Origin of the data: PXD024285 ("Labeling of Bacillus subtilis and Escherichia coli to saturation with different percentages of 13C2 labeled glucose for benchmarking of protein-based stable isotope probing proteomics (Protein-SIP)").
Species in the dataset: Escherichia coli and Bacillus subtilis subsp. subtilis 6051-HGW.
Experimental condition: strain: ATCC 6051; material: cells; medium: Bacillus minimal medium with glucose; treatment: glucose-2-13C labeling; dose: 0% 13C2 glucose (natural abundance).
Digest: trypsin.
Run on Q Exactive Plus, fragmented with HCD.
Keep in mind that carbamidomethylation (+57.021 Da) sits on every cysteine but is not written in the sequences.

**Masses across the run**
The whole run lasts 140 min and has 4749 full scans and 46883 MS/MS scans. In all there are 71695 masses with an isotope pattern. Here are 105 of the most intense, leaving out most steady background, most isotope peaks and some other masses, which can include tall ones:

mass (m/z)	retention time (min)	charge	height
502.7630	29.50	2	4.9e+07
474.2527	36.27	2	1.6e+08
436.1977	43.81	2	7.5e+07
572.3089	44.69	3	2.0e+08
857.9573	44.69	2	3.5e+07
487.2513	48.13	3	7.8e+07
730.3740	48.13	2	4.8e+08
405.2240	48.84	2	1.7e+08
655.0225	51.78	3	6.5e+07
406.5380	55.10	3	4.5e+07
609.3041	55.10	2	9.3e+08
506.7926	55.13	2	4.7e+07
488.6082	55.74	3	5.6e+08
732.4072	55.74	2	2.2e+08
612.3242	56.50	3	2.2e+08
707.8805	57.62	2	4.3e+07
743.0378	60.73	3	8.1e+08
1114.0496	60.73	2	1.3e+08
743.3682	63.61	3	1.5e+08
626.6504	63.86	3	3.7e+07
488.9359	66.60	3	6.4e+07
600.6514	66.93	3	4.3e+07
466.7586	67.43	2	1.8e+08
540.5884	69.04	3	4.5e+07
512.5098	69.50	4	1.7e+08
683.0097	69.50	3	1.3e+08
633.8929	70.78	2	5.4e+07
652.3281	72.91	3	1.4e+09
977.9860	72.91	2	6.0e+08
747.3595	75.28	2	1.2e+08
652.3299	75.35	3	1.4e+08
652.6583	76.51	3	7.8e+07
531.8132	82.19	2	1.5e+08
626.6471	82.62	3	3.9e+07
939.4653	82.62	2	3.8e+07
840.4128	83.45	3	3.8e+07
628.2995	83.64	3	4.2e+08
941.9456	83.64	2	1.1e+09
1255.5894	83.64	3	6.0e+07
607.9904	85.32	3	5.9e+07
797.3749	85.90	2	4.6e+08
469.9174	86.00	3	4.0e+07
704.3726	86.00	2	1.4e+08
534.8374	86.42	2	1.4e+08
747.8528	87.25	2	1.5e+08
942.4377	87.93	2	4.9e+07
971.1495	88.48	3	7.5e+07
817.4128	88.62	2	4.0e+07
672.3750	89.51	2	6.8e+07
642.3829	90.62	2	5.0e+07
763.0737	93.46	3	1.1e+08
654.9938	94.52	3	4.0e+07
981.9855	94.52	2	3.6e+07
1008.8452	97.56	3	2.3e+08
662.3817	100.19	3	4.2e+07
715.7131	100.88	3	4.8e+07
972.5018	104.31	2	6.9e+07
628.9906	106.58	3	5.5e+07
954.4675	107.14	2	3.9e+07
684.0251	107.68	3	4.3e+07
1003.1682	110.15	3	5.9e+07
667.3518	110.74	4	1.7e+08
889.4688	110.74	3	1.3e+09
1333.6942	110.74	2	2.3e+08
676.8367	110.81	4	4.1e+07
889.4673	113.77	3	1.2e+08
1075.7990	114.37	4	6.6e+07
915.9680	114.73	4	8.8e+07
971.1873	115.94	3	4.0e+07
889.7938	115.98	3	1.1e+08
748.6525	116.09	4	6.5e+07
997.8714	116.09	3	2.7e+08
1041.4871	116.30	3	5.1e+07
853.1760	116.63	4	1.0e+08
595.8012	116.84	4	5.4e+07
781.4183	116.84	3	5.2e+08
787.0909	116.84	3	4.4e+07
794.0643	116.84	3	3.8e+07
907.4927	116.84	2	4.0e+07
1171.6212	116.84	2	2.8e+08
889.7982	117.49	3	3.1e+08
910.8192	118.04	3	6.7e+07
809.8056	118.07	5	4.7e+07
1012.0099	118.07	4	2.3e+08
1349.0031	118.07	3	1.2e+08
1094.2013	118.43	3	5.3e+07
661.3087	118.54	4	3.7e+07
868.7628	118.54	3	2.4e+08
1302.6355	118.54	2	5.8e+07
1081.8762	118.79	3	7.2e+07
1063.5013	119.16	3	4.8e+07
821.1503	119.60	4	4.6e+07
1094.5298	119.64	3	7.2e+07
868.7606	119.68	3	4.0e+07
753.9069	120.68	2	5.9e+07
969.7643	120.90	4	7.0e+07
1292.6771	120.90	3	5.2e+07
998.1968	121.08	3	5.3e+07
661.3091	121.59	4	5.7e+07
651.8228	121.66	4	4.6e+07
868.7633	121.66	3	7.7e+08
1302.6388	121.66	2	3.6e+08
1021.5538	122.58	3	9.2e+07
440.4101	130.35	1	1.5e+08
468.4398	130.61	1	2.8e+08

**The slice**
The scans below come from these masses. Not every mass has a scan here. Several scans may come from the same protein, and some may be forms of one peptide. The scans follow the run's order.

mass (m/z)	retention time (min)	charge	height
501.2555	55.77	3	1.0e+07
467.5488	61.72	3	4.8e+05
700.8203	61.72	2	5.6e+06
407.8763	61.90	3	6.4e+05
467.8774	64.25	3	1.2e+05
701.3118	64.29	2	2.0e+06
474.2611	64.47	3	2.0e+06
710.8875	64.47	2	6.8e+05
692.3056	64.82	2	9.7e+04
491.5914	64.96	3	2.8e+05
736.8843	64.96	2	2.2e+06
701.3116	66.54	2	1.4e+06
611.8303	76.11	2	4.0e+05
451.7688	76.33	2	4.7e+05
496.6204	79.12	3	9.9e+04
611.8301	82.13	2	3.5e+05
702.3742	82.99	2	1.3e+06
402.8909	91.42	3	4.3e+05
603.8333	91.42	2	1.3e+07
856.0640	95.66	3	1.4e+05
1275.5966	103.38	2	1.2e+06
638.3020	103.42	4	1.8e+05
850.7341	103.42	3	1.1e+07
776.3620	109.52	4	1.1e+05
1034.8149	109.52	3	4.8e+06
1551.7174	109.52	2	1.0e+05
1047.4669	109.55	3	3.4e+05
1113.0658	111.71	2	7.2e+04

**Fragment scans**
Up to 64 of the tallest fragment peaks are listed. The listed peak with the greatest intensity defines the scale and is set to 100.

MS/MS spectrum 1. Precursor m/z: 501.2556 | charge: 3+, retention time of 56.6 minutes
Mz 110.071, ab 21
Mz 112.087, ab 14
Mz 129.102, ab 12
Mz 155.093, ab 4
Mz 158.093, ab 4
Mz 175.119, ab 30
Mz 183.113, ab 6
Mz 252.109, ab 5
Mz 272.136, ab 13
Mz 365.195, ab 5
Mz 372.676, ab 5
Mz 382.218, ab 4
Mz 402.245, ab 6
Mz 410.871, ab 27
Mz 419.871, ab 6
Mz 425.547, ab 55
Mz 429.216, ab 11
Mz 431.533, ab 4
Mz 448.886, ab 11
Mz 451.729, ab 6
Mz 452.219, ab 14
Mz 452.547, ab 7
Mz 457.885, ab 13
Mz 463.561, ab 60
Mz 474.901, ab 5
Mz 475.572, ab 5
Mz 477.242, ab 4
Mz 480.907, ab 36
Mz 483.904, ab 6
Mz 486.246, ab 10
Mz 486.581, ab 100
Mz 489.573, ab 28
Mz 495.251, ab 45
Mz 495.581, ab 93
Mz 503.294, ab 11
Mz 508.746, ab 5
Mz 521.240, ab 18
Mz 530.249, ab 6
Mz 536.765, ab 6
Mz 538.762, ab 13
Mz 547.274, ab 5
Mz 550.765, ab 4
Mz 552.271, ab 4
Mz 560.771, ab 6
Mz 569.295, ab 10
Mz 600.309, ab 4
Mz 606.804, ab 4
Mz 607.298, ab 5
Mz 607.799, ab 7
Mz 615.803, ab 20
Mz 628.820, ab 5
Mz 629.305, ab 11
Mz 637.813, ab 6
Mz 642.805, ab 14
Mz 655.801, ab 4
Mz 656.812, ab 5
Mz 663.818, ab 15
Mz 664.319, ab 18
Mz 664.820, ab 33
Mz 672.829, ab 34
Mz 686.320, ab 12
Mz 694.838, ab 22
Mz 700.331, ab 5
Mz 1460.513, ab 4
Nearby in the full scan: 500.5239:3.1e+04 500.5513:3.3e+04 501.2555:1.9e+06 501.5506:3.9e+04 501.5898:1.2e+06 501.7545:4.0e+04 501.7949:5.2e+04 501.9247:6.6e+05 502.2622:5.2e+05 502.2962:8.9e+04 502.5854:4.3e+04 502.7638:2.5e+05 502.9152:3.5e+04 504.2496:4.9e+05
Interpretation: no peptide assigned

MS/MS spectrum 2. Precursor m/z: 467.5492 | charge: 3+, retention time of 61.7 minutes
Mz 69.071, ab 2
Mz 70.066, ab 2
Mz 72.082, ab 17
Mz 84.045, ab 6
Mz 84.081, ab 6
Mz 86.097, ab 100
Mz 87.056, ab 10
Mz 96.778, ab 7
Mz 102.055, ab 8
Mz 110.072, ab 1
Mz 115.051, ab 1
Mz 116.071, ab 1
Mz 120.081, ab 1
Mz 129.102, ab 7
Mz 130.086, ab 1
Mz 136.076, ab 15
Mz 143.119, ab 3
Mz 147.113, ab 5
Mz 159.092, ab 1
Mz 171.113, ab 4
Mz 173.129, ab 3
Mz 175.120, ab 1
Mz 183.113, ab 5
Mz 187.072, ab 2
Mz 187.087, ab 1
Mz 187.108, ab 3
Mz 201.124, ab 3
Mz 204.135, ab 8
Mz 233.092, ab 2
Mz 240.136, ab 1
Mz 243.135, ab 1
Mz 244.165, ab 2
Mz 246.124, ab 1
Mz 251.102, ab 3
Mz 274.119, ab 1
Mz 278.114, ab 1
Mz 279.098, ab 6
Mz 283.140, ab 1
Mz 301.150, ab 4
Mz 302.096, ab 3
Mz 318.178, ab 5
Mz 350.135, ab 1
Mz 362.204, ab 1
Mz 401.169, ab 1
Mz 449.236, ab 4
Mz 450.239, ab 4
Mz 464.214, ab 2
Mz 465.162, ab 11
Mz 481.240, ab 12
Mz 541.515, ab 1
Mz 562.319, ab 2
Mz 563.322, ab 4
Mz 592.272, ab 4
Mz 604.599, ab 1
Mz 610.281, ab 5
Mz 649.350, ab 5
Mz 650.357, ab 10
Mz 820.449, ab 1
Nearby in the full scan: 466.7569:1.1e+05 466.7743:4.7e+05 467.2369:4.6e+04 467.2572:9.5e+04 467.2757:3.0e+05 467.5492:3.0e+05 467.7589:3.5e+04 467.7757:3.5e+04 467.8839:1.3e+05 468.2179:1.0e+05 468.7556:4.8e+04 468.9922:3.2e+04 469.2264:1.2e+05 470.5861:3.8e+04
Interpretation: YDADVNLEYNGK - very high
Annotation: Imm-V 72.08 | Imm-E-H2O 84.05 | Imm-K-NH3 84.08 | Imm-L/I 86.10 | Imm-N 87.06 | Imm-E 102.06 | y1-H2O 129.10 | y1-NH3 130.09 | Imm-Y 136.08 | y1 147.11 | internal-DA 187.07 | y2-NH3 187.11 | y2 204.14 | internal-LE 243.14 | a2 251.10 | internal-YN 278.11 | b2 279.10 | y3-NH3 301.15 | internal-DAD 302.10 | y3 318.18 | b3 350.14 | internal-DADV 401.17 | y4-NH3 464.21 | b4 465.16 | y4 481.24 | y5-H2O 592.27 | y5 610.28
Probable second peptide in the scan: LGISLSGTGK (2+), giving b2 171.11 | y4 362.20 | y5 449.24 | y6 562.32 | y7 649.35

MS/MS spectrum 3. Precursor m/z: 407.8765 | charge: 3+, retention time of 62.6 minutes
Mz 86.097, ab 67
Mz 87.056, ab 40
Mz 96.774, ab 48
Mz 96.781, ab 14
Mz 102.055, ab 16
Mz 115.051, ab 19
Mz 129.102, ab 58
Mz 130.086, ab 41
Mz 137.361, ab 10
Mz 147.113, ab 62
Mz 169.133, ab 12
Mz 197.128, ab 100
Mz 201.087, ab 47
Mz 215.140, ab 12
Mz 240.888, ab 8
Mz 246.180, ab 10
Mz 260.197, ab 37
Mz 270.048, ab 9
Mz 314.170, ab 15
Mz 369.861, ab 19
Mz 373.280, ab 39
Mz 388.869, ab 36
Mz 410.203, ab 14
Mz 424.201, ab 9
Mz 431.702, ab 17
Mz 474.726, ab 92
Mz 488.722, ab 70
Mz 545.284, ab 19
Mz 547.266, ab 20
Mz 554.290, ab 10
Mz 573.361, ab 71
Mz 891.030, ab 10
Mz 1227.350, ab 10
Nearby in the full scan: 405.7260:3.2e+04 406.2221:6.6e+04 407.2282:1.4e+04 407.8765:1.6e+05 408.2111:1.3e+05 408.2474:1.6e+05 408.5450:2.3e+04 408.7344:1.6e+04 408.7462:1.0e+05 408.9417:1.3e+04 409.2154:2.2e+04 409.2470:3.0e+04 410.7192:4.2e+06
Interpretation: none found

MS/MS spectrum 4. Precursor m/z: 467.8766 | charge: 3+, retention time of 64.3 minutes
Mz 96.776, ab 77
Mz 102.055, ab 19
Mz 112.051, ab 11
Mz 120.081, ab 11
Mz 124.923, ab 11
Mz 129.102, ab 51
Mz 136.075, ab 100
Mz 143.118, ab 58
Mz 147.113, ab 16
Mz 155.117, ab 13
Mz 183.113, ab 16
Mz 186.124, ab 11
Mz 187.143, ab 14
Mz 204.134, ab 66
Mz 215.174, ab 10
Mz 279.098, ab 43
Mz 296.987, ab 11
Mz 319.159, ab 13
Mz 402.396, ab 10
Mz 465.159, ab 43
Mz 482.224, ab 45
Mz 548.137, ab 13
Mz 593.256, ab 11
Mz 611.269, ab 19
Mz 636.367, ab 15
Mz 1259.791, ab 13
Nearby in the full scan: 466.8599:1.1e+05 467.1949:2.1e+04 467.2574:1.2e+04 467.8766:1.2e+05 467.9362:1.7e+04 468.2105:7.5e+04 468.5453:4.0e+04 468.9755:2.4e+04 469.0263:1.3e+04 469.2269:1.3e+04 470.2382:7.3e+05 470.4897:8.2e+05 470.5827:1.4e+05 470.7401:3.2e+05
Against scan 2, the neutral mass is about 0.98 Da heavier. Shared peaks include scan 2's b2, b4, y1 and y2. Shifted by that mass: scan 2's y3 to 319.16, y4 to 482.22, y5 to 611.27.
Interpretation: YDADVNLEYN[Deamidated]GK - very high
Annotation: Imm-E 102.06 | y1-H2O 129.10 | Imm-Y 136.08 | y1 147.11 | y2-H2O 186.12 | y2 204.13 | b2 279.10 | y3 319.16 | b4 465.16 | y4 482.22 | y5-H2O 593.26 | y5 611.27

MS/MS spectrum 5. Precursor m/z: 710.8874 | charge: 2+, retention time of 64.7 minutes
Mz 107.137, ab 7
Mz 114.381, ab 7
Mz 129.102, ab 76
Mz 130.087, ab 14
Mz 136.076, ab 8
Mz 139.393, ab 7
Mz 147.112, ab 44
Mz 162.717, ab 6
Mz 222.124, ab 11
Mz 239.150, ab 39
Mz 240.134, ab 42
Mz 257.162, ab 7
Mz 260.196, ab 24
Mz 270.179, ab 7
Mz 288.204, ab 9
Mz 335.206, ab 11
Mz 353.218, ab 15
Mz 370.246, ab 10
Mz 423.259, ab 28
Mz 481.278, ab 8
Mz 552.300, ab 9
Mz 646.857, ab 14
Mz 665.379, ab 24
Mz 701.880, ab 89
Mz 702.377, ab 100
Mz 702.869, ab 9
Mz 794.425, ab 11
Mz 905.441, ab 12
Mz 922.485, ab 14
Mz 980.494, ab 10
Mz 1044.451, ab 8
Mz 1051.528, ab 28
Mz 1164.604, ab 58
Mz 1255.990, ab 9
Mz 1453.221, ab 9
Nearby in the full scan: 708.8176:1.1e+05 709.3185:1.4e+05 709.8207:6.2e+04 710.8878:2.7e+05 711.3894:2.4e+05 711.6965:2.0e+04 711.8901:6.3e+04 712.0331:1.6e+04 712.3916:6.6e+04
Interpretation: QKLEQELEYLK - very high
Annotation: y1-H2O 129.10 | y1-NH3 130.09 | Imm-Y 136.08 | y1 147.11 | b2-H2O 239.15 | b2-NH3 240.13 | b2 257.16 | y2 260.20 | b3-NH3 353.22 | b3 370.25 | y3 423.26 | b4-H2O 481.28 | y4 552.30 | y10 2+ 646.86 | y5 665.38 | precursor-H2O 2+ 701.88 | precursor-NH3 2+ 702.38 | y6 794.43 | y7 922.49 | b8-H2O 980.49 | y8 1051.53 | y9 1164.60

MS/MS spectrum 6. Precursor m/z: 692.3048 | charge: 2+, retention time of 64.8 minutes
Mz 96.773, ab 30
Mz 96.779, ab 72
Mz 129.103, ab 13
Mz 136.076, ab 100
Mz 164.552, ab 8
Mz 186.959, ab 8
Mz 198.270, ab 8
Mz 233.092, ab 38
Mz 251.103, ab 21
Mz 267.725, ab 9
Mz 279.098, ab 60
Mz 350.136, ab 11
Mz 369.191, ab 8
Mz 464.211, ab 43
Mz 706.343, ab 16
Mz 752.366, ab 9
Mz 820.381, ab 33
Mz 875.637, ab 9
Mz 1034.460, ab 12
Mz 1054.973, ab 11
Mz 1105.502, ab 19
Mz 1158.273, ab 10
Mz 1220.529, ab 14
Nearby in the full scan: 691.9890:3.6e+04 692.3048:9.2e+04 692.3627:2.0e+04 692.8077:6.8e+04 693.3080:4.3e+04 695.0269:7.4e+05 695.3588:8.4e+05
Against scan 2, the neutral mass is about 17.03 Da lighter. The peaks in common include that scan's b2 and b3. Moved by the same mass: that scan's y4 to 464.21.
Interpretation: YDADVNLEYN[Ammonia-loss]GK - moderate
Annotation: y1-H2O 129.10 | Imm-Y 136.08 | a2 251.10 | b2 279.10 | b3 350.14 | y4 464.21 | y6 706.34 | y7 820.38 | y9 1034.46 | y10 1105.50 | y11 1220.53

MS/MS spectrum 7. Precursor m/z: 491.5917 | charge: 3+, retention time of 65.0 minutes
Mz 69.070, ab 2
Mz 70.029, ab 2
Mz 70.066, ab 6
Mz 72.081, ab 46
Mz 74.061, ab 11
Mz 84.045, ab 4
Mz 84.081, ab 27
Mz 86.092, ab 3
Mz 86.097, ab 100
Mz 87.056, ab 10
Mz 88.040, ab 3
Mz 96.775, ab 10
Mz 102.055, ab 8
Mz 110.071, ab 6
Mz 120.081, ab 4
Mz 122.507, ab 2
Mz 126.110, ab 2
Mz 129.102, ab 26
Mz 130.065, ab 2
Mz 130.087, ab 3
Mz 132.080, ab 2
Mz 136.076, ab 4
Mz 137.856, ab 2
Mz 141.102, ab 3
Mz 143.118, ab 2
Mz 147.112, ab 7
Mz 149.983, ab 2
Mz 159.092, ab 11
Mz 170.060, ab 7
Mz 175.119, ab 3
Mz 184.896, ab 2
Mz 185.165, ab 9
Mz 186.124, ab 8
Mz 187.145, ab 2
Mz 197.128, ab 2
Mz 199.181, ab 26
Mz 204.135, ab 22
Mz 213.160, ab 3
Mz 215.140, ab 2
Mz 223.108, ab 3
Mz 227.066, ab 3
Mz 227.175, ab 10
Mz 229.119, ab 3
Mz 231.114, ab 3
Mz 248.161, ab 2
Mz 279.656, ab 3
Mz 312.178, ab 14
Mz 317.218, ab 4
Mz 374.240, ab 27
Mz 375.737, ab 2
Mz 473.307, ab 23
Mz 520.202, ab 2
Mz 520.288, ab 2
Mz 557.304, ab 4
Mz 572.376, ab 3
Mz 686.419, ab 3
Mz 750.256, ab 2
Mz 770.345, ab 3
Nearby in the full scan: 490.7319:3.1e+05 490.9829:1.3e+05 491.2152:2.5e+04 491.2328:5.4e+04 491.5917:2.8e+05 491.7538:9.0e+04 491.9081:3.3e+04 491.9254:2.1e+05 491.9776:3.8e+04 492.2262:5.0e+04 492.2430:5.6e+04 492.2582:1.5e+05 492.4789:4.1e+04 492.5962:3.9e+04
Interpretation: IIEDDGGSNVVGLGK - very high
Annotation: Imm-V 72.08 | y1 2+ 74.06 | Imm-E-H2O 84.05 | Imm-K-NH3 84.08 | Imm-L/I 86.10 | Imm-N 87.06 | Imm-D 88.04 | Imm-E 102.06 | y1-H2O 129.10 | y1-NH3 130.09 | y1 147.11 | y2-H2O 186.12 | a2 199.18 | y2 204.14 | b2 227.18 | y3 317.22 | y4 374.24 | y5 473.31 | y6 572.38 | y7 686.42

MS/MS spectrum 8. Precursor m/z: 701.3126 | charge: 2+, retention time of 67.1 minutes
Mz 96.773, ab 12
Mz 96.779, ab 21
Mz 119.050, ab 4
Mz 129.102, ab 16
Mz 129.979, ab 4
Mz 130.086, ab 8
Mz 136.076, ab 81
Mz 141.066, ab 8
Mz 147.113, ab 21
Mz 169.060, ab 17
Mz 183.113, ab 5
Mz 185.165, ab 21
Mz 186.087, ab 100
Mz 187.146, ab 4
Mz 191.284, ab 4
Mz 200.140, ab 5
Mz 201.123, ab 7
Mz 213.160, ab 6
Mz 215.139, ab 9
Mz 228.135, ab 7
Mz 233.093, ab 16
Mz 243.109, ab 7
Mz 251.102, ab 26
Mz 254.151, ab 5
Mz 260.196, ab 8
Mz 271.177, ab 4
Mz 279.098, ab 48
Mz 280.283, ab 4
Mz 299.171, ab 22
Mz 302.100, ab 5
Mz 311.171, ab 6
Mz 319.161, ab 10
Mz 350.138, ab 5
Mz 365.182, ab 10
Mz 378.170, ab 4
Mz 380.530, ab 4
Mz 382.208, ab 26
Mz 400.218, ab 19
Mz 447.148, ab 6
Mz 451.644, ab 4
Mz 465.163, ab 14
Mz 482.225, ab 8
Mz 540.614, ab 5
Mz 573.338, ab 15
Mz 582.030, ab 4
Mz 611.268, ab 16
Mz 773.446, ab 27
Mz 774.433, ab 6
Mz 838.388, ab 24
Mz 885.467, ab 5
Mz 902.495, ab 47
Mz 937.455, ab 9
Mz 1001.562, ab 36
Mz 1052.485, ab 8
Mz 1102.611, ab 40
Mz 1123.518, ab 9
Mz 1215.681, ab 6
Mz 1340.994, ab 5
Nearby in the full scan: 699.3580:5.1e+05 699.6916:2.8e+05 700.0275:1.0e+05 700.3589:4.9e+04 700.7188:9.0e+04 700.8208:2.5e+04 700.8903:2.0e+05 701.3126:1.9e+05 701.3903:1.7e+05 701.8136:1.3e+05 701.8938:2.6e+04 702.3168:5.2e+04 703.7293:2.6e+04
The same neutral mass as scan 4, at another charge, but 3 min later. Recurring here: scan 4's b2, b4, y1, y3, y4 and y5.
Interpretation: YDADVNLEYN[Deamidated]GK - high
Annotation: y1-H2O 129.10 | y1-NH3 130.09 | Imm-Y 136.08 | y1 147.11 | a2 251.10 | b2 279.10 | internal-DAD 302.10 | y3 319.16 | b3 350.14 | b4-H2O 447.15 | b4 465.16 | y4 482.23 | y5 611.27 | y7 838.39 | y8 937.46 | y9 1052.49 | y10 1123.52

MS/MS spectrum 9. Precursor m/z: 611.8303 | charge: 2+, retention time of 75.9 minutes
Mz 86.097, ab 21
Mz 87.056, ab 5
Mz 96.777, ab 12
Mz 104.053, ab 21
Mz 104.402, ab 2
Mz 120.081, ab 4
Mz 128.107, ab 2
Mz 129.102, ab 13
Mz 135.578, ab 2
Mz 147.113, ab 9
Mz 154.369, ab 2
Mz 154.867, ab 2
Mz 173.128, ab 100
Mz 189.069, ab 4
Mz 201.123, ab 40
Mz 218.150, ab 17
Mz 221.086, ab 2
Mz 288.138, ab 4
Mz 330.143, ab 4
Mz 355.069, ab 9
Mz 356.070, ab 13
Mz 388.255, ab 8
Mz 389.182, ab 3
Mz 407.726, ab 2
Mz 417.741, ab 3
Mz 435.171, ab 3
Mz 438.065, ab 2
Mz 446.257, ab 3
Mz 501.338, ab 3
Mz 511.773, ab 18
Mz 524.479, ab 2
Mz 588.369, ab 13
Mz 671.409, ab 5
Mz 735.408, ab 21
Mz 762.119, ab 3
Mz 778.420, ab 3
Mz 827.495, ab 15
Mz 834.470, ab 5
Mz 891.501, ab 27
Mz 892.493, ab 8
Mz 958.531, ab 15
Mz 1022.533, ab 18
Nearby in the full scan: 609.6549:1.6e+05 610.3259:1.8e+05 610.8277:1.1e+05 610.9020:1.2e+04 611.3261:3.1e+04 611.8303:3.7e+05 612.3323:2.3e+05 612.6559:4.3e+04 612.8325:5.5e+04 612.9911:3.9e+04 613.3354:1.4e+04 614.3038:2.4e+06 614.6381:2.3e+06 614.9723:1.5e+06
Interpretation: SIMGVM[Oxidation]SLGIAK - very high
Annotation: Imm-L/I 86.10 | Imm-M 104.05 | y1-H2O 129.10 | y1 147.11 | a2 173.13 | internal-MG 189.07 | b2 201.12 | y2 218.15 | internal-MGV 288.14 | y4 388.26 | b4 389.18 | y8 2+ 417.74 | internal-MGVM[Oxidation] 435.17 | y9 2+ 446.26 | y5 501.34 | y10 2+ 511.77 | y6 588.37 | y7-CH4SO 671.41 | y7 735.41 | y9-CH4SO 827.50 | y8 834.47 | y9 891.50 | y10 1022.53

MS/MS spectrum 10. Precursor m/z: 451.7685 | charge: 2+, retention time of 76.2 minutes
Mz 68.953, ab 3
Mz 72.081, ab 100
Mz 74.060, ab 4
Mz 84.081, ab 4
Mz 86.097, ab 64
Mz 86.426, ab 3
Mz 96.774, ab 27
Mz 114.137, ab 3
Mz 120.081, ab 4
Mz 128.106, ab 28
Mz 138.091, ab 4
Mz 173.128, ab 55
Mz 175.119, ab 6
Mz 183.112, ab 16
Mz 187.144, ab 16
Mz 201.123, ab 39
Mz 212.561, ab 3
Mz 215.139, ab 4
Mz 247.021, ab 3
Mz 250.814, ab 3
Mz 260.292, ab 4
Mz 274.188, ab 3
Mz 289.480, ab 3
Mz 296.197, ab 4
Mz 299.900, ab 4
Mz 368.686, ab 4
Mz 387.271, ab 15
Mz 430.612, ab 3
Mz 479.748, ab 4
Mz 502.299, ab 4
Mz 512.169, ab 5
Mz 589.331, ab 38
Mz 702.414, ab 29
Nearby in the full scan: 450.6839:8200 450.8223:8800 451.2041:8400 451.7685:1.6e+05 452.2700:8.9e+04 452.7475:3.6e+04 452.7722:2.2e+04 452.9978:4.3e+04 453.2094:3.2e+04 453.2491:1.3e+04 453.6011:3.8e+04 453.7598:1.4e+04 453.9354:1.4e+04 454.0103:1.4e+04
Interpretation: VTLSDLVR - very high
Annotation: Imm-V 72.08 | Imm-T 74.06 | Imm-L/I 86.10 | a2 173.13 | y1 175.12 | b2-H2O 183.11 | internal-TL-CO 187.14 | b2 201.12 | internal-TL 215.14 | y2 274.19 | b3-H2O 296.20 | y3 387.27 | y4 502.30 | y5 589.33 | y6 702.41

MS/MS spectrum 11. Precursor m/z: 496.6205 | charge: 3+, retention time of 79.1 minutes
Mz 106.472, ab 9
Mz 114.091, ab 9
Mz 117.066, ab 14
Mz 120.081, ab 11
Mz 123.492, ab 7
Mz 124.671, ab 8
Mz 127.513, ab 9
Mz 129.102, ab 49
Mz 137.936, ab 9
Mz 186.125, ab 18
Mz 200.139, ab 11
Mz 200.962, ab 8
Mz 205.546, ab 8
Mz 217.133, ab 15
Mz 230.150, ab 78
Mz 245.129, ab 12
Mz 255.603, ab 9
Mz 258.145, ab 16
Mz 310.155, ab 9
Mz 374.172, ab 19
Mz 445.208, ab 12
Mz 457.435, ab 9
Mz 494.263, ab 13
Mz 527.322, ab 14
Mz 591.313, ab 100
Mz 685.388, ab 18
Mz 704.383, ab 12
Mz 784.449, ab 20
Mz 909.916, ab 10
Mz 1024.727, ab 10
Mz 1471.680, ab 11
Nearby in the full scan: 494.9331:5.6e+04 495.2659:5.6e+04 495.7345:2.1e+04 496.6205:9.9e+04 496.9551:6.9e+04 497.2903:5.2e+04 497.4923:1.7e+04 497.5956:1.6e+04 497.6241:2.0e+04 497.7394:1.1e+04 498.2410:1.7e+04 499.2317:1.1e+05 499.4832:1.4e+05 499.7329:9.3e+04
Interpretation: unidentified

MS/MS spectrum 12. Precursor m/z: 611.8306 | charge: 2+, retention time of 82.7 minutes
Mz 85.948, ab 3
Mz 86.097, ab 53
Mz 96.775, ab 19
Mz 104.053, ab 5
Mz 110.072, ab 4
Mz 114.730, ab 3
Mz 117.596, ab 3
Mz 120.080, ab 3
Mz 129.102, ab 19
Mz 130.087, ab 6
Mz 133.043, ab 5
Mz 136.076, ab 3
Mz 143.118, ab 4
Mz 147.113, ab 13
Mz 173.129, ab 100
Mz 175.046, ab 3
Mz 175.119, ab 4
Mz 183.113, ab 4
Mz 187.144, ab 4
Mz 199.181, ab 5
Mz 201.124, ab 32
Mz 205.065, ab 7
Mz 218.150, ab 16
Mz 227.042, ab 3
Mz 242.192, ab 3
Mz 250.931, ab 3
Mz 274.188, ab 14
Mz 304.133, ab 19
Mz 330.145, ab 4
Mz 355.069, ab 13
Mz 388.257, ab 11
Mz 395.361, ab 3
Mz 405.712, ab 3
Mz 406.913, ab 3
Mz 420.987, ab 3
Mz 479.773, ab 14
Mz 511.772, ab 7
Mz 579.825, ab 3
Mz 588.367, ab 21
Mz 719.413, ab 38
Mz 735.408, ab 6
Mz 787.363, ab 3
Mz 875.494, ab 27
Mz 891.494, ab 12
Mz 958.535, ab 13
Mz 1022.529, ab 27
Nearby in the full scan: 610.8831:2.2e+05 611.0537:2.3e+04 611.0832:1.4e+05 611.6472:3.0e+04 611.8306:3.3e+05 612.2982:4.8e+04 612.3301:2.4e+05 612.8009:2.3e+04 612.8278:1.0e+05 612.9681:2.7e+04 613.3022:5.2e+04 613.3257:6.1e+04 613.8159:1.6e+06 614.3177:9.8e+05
Same precursor as scan 9, but 7 min later. A modification may sit on another residue here, which would move the fragments between the two sites. The peaks in common include scan 9's b2, y1, y2, y4, y6, y10 and y10 2+.
Interpretation: SIM[Oxidation]GVMSLGIAK - moderate; SIMGVM[Oxidation]SLGIAK - very low
The fragments leave the site open.
Annotation (best match): Imm-L/I 86.10 | Imm-M 104.05 | y1-H2O 129.10 | y1-NH3 130.09 | y1 147.11 | a2 173.13 | b2-H2O 183.11 | b2 201.12 | internal-M[Oxidation]G 205.07 | y2 218.15 | internal-M[Oxidation]GV 304.13 | b3-H2O 330.15 | y4 388.26 | y10-CH4SO 2+ 479.77 | y10 2+ 511.77 | y6 588.37 | y7 719.41 | y9 875.49 | y10-CH4SO 958.54 | y10 1022.53

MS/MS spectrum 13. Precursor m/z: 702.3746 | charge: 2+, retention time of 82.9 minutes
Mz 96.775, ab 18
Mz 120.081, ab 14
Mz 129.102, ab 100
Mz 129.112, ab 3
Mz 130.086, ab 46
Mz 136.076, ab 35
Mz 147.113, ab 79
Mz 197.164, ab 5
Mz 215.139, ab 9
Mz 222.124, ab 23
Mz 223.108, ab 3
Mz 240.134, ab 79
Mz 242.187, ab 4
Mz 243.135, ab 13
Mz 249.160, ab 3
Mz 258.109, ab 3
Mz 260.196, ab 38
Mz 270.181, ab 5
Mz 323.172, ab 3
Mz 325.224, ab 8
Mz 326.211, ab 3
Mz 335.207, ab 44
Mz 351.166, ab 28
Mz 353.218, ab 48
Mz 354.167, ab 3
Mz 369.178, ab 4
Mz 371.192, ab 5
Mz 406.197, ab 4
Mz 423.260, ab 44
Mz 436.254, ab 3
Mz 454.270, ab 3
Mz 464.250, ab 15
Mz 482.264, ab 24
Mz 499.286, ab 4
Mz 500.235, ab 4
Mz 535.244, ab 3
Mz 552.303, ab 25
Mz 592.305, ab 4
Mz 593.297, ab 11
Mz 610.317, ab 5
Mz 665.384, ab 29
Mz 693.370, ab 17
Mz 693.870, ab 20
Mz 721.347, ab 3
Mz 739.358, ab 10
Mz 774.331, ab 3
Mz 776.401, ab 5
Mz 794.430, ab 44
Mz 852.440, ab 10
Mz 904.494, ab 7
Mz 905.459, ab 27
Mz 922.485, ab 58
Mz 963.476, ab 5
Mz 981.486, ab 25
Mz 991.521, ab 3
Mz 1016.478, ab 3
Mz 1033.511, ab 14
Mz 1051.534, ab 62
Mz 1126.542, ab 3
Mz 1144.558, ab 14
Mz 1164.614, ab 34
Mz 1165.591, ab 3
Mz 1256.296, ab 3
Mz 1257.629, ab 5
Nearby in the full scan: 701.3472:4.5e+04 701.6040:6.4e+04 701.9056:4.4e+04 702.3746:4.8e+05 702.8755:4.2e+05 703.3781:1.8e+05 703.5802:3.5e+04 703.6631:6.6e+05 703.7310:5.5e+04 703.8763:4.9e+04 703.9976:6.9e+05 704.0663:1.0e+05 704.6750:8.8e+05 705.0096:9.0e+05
Relative to scan 5, this peptide measures about 17.03 Da lighter. Recurring here: scan 5's y2, y3, y4, y5, y6, y7, y8 and y9. Moved by the same mass: that scan's b2 to 240.13, b3 to 353.22.
Interpretation: [Gln->pyro-Glu]-QKLEQELEYLK - very high
Annotation: y1-H2O 129.10 | y1-NH3 130.09 | Imm-Y 136.08 | y1 147.11 | internal-LE-CO 215.14 | b2-H2O 222.12 | b2-NH3 223.11 | b2 240.13 | y2-H2O 242.19 | internal-LE 243.14 | internal-EQ 258.11 | y2 260.20 | a3 325.22 | b3-H2O 335.21 | b3 353.22 | internal-LEQ 371.19 | internal-LEY 406.20 | y3 423.26 | b4-H2O 464.25 | b4 482.26 | internal-KLEQ 499.29 | internal-LEQE 500.24 | y4 552.30 | b5-H2O 592.31 | b5-NH3 593.30 | b5 610.32 | y5 665.38 | precursor-H2O 2+ 693.37 | precursor-NH3 2+ 693.87 | b6-H2O 721.35 | b6 739.36 | y6 794.43 | b7 852.44 | y7-NH3 905.46 | y7 922.49 | b8-H2O 963.48 | b8 981.49 | y8-H2O 1033.51 | y8 1051.53 | b9-H2O 1126.54 | b9 1144.56 | y9 1164.61 | b10 1257.63

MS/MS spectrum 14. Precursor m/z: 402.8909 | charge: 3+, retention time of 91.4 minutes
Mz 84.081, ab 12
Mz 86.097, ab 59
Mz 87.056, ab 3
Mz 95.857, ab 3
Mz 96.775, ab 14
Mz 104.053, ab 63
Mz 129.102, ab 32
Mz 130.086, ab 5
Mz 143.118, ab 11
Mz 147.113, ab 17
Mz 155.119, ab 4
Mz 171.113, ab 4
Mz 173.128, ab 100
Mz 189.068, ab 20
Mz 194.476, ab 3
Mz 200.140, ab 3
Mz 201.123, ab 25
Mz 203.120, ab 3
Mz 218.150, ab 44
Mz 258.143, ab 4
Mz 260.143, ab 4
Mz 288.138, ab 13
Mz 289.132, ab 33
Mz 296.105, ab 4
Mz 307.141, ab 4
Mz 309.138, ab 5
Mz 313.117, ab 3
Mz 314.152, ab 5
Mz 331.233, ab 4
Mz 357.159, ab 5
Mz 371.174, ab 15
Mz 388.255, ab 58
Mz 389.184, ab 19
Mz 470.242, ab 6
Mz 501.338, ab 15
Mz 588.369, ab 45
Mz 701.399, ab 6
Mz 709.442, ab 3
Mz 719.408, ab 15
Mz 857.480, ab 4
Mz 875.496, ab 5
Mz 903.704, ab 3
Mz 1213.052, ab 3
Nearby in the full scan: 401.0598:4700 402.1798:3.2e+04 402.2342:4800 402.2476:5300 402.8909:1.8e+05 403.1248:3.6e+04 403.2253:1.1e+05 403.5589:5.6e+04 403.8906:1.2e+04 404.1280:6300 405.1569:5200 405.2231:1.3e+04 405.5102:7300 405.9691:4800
Relative to scan 9, the neutral mass is about 16.00 Da lighter. The peaks in common include that scan's b2, b4, y1, y2, y4, y5 and y6. Moved by the same mass: that scan's y7 to 719.41, y9 to 875.50.
Interpretation: SIMGVMSLGIAK - very high
Annotation: Imm-K-NH3 84.08 | Imm-L/I 86.10 | Imm-M 104.05 | y1-H2O 129.10 | y1-NH3 130.09 | internal-LG-CO 143.12 | y1 147.11 | internal-LG 171.11 | a2 173.13 | internal-MG 189.07 | y2-H2O 200.14 | b2 201.12 | y2 218.15 | internal-SLG 258.14 | internal-MGV 288.14 | b3-H2O 314.15 | y3 331.23 | b4-H2O 371.17 | y4 388.26 | b4 389.18 | b5-H2O 470.24 | y5 501.34 | y6 588.37 | y7-H2O 701.40 | y7 719.41 | y9-H2O 857.48 | y9 875.50

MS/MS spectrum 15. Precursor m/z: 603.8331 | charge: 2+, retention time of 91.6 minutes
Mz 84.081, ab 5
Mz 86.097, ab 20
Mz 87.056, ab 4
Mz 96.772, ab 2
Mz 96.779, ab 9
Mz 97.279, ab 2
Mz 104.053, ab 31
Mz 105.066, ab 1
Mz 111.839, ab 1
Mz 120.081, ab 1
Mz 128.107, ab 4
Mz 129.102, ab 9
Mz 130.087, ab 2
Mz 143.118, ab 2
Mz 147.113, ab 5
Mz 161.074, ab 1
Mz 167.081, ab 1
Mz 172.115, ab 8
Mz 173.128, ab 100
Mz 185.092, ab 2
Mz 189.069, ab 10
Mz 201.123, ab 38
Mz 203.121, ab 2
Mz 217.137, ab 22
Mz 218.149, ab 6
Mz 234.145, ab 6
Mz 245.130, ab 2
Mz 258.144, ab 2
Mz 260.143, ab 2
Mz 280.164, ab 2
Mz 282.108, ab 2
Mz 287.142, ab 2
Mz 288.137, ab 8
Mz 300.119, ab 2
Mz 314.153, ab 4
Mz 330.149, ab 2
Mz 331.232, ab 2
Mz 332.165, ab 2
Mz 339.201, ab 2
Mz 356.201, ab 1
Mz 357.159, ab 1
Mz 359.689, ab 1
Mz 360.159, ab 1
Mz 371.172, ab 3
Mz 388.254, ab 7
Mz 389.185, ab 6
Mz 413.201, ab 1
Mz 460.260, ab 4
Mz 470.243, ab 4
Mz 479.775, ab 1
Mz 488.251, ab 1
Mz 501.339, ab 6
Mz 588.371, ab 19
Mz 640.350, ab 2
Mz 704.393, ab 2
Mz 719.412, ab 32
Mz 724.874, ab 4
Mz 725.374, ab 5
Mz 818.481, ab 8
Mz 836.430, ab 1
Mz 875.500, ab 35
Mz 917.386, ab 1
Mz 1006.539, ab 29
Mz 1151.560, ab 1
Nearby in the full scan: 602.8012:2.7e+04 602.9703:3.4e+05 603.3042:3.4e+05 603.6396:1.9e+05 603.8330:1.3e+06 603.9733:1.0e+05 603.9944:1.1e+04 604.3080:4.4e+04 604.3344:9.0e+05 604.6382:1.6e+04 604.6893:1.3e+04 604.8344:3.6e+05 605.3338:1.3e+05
The same neutral mass as scan 14, at another charge and at about the same time. Recurring here: that scan's y1, y2, y3, y4, y5, y6, y7 and y9.
Interpretation: SIMGVMSLGIAK - very high
Annotation: Imm-K-NH3 84.08 | Imm-L/I 86.10 | Imm-M 104.05 | y1-H2O 129.10 | y1-NH3 130.09 | y1 147.11 | internal-MG-CO 161.07 | a2 173.13 | internal-MG 189.07 | b2 201.12 | internal-IM-CO 217.14 | y2 218.15 | internal-IM 245.13 | internal-SLG 258.14 | internal-MGV 288.14 | b3-H2O 314.15 | y3 331.23 | b3 332.17 | b4-H2O 371.17 | y4 388.25 | b4 389.19 | a5 460.26 | b5-H2O 470.24 | b5 488.25 | y5 501.34 | y6 588.37 | y7 719.41 | y8 818.48 | y9 875.50 | y10 1006.54

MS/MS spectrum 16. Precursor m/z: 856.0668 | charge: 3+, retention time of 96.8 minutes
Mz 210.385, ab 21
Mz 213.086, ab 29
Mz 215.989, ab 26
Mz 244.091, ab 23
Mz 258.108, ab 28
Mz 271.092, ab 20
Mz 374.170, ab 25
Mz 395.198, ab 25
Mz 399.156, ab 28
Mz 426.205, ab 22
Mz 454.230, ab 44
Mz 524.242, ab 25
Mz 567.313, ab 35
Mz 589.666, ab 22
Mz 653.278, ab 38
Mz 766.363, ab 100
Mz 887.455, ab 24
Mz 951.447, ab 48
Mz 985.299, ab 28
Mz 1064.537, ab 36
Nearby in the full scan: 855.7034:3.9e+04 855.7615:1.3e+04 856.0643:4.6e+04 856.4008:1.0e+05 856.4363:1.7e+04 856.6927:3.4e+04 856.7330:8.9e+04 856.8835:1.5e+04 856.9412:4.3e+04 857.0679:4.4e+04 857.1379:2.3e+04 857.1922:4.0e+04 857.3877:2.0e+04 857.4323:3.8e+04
Interpretation: GAEITISASGADENDALNALEETM[Oxidation]K - high
Annotation: b3 258.11 | y3 395.20 | b5-H2O 454.23 | y4 524.24 | b6-H2O 567.31 | y5 653.28 | y6 766.36 | b10 887.46 | y8 951.45 | y9 1064.54

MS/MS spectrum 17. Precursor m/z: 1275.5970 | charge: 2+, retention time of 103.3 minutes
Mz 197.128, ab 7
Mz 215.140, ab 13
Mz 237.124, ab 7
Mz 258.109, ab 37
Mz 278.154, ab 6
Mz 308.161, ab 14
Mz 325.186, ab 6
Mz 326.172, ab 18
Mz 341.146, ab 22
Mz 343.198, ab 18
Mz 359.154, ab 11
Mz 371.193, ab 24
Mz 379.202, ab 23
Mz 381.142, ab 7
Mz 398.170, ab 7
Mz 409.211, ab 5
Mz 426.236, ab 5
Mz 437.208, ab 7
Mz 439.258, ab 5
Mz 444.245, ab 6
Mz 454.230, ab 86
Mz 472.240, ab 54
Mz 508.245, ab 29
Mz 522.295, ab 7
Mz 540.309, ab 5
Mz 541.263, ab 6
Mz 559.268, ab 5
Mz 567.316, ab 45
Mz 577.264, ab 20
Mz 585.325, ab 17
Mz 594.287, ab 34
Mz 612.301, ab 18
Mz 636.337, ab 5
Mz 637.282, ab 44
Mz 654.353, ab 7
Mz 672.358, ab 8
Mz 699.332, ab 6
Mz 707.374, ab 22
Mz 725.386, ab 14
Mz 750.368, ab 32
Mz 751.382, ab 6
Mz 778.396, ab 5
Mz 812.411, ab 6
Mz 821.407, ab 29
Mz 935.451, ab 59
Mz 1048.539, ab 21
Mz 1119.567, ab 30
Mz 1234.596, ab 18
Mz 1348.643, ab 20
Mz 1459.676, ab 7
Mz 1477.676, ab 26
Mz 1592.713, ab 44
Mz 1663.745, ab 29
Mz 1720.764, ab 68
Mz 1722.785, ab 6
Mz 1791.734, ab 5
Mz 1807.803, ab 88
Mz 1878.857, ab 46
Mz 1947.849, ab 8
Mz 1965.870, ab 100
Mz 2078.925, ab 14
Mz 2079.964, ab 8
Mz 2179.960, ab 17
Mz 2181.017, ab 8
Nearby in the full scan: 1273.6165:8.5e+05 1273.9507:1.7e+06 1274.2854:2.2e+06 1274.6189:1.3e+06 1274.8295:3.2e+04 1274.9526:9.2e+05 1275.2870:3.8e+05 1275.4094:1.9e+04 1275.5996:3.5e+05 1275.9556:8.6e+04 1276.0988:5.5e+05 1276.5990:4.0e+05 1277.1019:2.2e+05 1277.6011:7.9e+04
Against scan 16, this peptide measures about 16.00 Da lighter. The peaks in common include that scan's b3. Shifted by that mass: scan 16's y3 to 379.20, y4 to 508.25, y5 to 637.28, y6 to 750.37, y8 to 935.45.
Interpretation: GAEITISASGADENDALNALEETMK - very high
Annotation: internal-IT-H2O 197.13 | internal-IT 215.14 | b3 258.11 | y2 278.15 | a4 343.20 | b4 371.19 | y3 379.20 | a5 444.25 | b5-H2O 454.23 | b5 472.24 | y4 508.25 | b6-H2O 567.32 | b6 585.33 | y5 637.28 | b7-H2O 654.35 | b7 672.36 | b8-H2O 725.39 | y6 750.37 | b9-H2O 812.41 | y7 821.41 | y8 935.45 | y9 1048.54 | y10 1119.57 | y11 1234.60 | y12 1348.64 | y13-H2O 1459.68 | y13 1477.68 | y14 1592.71 | y15 1663.75 | y16 1720.76 | y17 1807.80 | y18 1878.86 | y19-H2O 1947.85 | y19 1965.87

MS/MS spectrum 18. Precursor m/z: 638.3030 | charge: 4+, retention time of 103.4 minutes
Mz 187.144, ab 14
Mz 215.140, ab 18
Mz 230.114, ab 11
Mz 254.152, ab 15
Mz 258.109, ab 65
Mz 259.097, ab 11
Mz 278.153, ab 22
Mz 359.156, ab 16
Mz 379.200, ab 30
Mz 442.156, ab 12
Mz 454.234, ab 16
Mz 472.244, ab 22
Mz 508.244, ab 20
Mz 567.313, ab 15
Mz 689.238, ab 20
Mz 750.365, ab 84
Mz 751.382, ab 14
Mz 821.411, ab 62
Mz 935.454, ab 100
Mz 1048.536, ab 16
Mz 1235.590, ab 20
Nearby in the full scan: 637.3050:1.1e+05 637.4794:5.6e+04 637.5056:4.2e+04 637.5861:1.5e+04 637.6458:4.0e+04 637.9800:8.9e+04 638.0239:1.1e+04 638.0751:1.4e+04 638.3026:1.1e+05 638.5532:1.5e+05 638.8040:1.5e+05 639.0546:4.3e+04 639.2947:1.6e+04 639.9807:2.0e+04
Same neutral mass as scan 17, in a different charge state and at about the same time. Shared peaks include that scan's b5, y2, y3, y4, y6, y7, y8 and y9.
Interpretation: GAEITISASGADENDALNALEETMK - high
Annotation: internal-IT-CO 187.14 | internal-IT 215.14 | a3 230.11 | b3 258.11 | y2 278.15 | y3 379.20 | b5-H2O 454.23 | b5 472.24 | y4 508.24 | b6-H2O 567.31 | y6 750.37 | y7 821.41 | y8 935.45 | y9 1048.54

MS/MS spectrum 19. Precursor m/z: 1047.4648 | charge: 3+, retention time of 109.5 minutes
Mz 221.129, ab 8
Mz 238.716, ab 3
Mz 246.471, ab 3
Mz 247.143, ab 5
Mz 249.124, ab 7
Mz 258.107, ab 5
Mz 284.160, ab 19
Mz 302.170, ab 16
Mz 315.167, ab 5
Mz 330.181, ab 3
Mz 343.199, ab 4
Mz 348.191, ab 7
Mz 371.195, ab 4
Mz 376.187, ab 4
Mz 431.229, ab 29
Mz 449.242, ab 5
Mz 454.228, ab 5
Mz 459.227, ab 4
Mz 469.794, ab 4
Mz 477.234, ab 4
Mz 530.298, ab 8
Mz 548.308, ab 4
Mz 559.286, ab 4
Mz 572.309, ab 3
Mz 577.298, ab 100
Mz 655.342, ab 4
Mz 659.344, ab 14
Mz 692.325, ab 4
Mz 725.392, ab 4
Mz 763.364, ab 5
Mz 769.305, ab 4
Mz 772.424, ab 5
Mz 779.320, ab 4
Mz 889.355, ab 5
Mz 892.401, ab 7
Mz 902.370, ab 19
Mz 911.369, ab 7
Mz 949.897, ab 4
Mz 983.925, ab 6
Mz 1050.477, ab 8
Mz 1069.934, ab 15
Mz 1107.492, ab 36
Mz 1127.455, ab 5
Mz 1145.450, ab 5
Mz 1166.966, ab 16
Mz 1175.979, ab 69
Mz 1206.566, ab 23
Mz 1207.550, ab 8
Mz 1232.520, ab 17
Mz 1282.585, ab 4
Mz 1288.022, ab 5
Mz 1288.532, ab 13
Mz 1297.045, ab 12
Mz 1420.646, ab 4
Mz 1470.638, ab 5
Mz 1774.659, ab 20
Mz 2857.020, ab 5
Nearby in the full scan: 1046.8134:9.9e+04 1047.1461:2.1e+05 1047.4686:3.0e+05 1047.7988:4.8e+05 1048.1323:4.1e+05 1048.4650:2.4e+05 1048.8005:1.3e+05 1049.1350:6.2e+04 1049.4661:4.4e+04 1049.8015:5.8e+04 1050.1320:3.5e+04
Interpretation: TVTFVELPDGDEESYTIVGSAEADPFEGK and a calcium ion in place of two protons (+37.947 Da), position not fixed by the fragments - high
Annotation: internal-TF-CO 221.13 | internal-FV 247.14 | internal-TF 249.12 | b3-H2O 284.16 | b3 302.17 | y3-H2O 315.17 | internal-VTF-H2O 330.18 | internal-VTF 348.19 | internal-FVE 376.19 | b4-H2O 431.23 | b4 449.24 | internal-TFVE 477.23 | b5-H2O 530.30 | b5 548.31 | y5-H2O 559.29 | y5 577.30 | b6-H2O 659.34 | y6 692.33 | y7 763.36 | b7-H2O 772.42 | y8 892.40 | y18 2+ 983.93 | y10 1050.48 | y20 2+ 1069.93 | y11 1107.49 | y21 2+ 1127.46 | y22-H2O 2+ 1166.97 | y22 2+ 1175.98 | y12 1206.57 | y23 2+ 1232.52 | y24-NH3 2+ 1288.53 | y24 2+ 1297.05 | y27 2+ 1470.64

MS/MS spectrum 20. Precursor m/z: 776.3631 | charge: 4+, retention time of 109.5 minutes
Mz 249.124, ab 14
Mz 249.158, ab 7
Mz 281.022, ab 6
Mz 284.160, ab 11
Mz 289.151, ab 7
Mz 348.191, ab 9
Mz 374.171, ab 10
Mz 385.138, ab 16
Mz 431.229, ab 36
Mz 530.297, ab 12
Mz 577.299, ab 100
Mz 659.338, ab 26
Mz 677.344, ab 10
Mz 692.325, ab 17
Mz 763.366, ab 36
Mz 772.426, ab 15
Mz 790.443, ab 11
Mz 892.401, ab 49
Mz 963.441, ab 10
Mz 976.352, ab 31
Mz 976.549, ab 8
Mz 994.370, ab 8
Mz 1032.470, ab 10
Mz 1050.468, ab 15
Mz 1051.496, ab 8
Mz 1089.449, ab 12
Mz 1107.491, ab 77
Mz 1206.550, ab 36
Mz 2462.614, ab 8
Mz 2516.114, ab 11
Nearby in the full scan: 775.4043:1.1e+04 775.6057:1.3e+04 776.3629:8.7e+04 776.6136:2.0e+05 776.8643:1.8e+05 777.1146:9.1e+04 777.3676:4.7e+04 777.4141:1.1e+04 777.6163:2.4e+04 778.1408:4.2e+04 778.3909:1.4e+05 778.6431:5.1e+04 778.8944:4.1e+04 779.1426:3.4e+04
Against scan 19, the neutral mass is about 37.95 Da lighter. The peaks in common include scan 19's y5, y6, y7, y8, y10, y11 and y12.
Interpretation: TVTFVELPDGDEESYTIVGSAEADPFEGK - high
Annotation: internal-TF 249.12 | b3-H2O 284.16 | y5 2+ 289.15 | internal-VTF 348.19 | internal-PFE 374.17 | b4-H2O 431.23 | b5-H2O 530.30 | y5 577.30 | b6-H2O 659.34 | b6 677.34 | y6 692.33 | y7 763.37 | b7-H2O 772.43 | b7 790.44 | y8 892.40 | y9 963.44 | y10-H2O 1032.47 | y10 1050.47 | y11 1107.49 | y12 1206.55

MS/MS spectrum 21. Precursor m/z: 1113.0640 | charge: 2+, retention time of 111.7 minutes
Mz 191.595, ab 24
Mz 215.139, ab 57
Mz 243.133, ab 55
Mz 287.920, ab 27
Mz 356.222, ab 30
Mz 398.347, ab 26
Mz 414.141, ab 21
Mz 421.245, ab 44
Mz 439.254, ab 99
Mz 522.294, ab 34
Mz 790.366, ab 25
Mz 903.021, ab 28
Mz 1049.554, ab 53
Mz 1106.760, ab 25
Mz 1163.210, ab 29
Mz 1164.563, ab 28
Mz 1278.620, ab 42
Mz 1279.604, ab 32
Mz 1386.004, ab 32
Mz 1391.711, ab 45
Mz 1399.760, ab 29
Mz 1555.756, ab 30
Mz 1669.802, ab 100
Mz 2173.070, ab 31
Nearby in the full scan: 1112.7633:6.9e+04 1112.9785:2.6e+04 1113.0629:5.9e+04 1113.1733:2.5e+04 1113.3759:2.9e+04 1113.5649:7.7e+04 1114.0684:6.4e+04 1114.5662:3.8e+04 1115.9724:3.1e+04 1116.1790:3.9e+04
Interpretation: ELLTVDYLNDSPETIDFIK - high
Annotation: a2 215.14 | b2 243.13 | b3 356.22 | b4-H2O 439.25 | y4 522.29 | y9 1049.55 | y10 1164.56 | y11 1278.62 | y12 1391.71 | y14 1669.80

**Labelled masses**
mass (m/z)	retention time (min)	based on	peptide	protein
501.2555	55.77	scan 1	unlabelled	-
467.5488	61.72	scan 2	YDADVNLEYNGK	ptsH
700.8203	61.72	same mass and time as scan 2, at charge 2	YDADVNLEYNGK	ptsH
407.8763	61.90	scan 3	unlabelled	-
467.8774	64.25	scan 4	YDADVNLEYN[Deamidated]GK	ptsH
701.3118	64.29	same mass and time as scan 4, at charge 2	YDADVNLEYN[Deamidated]GK	ptsH
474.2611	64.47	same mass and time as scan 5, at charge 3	QKLEQELEYLK	greA
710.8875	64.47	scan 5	QKLEQELEYLK	greA
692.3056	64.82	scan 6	YDADVNLEYN[Ammonia-loss]GK (uncertain)	ptsH, if the peptide is right
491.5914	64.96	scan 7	IIEDDGGSNVVGLGK	greA
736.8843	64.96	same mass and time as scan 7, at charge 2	IIEDDGGSNVVGLGK	greA
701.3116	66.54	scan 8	YDADVNLEYN[Deamidated]GK	ptsH
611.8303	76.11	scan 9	SIMGVM[Oxidation]SLGIAK	ptsH
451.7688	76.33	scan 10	VTLSDLVR	yonI
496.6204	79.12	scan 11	unlabelled	-
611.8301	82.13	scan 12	SIM[Oxidation]GVMSLGIAK (site uncertain)	ptsH
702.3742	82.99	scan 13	[Gln->pyro-Glu]-QKLEQELEYLK	greA
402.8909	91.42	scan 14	SIMGVMSLGIAK	ptsH
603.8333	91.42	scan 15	SIMGVMSLGIAK	ptsH
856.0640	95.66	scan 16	GAEITISASGADENDALNALEETM[Oxidation]K	ptsH
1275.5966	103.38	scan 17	GAEITISASGADENDALNALEETMK	ptsH
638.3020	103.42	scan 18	GAEITISASGADENDALNALEETMK	ptsH
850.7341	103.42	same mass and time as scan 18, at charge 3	GAEITISASGADENDALNALEETMK	ptsH
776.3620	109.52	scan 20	TVTFVELPDGDEESYTIVGSAEADPFEGK	greA
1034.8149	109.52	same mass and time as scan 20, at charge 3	TVTFVELPDGDEESYTIVGSAEADPFEGK	greA
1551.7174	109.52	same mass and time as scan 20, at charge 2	TVTFVELPDGDEESYTIVGSAEADPFEGK	greA
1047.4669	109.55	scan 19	TVTFVELPDGDEESYTIVGSAEADPFEGK, carrying a calcium ion in place of two protons (+37.947 Da) at an undetermined site	greA
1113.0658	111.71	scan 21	ELLTVDYLNDSPETIDFIK	yonI

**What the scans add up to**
- Scans 2, 4, 8, 9, 12, 14, 15, 16, 17 and 18: 3 peptides of Phosphocarrier protein HPr (ptsH, P08877). These scans cover residues 29-40 and 46-82 of its 88 residues. Scan 6 may belong here too.
- Scans 5, 7, 13, 19 and 20: 3 peptides of Transcription elongation factor GreA (greA, P80240). These scans cover residues 15-25 and 77-120 of its 157 residues.
- Scans 10 and 21: 2 peptides of SPbeta prophage-derived uncharacterized protein YonI (yonI, O31949). These scans cover residues 5-12 and 104-122 of its 136 residues.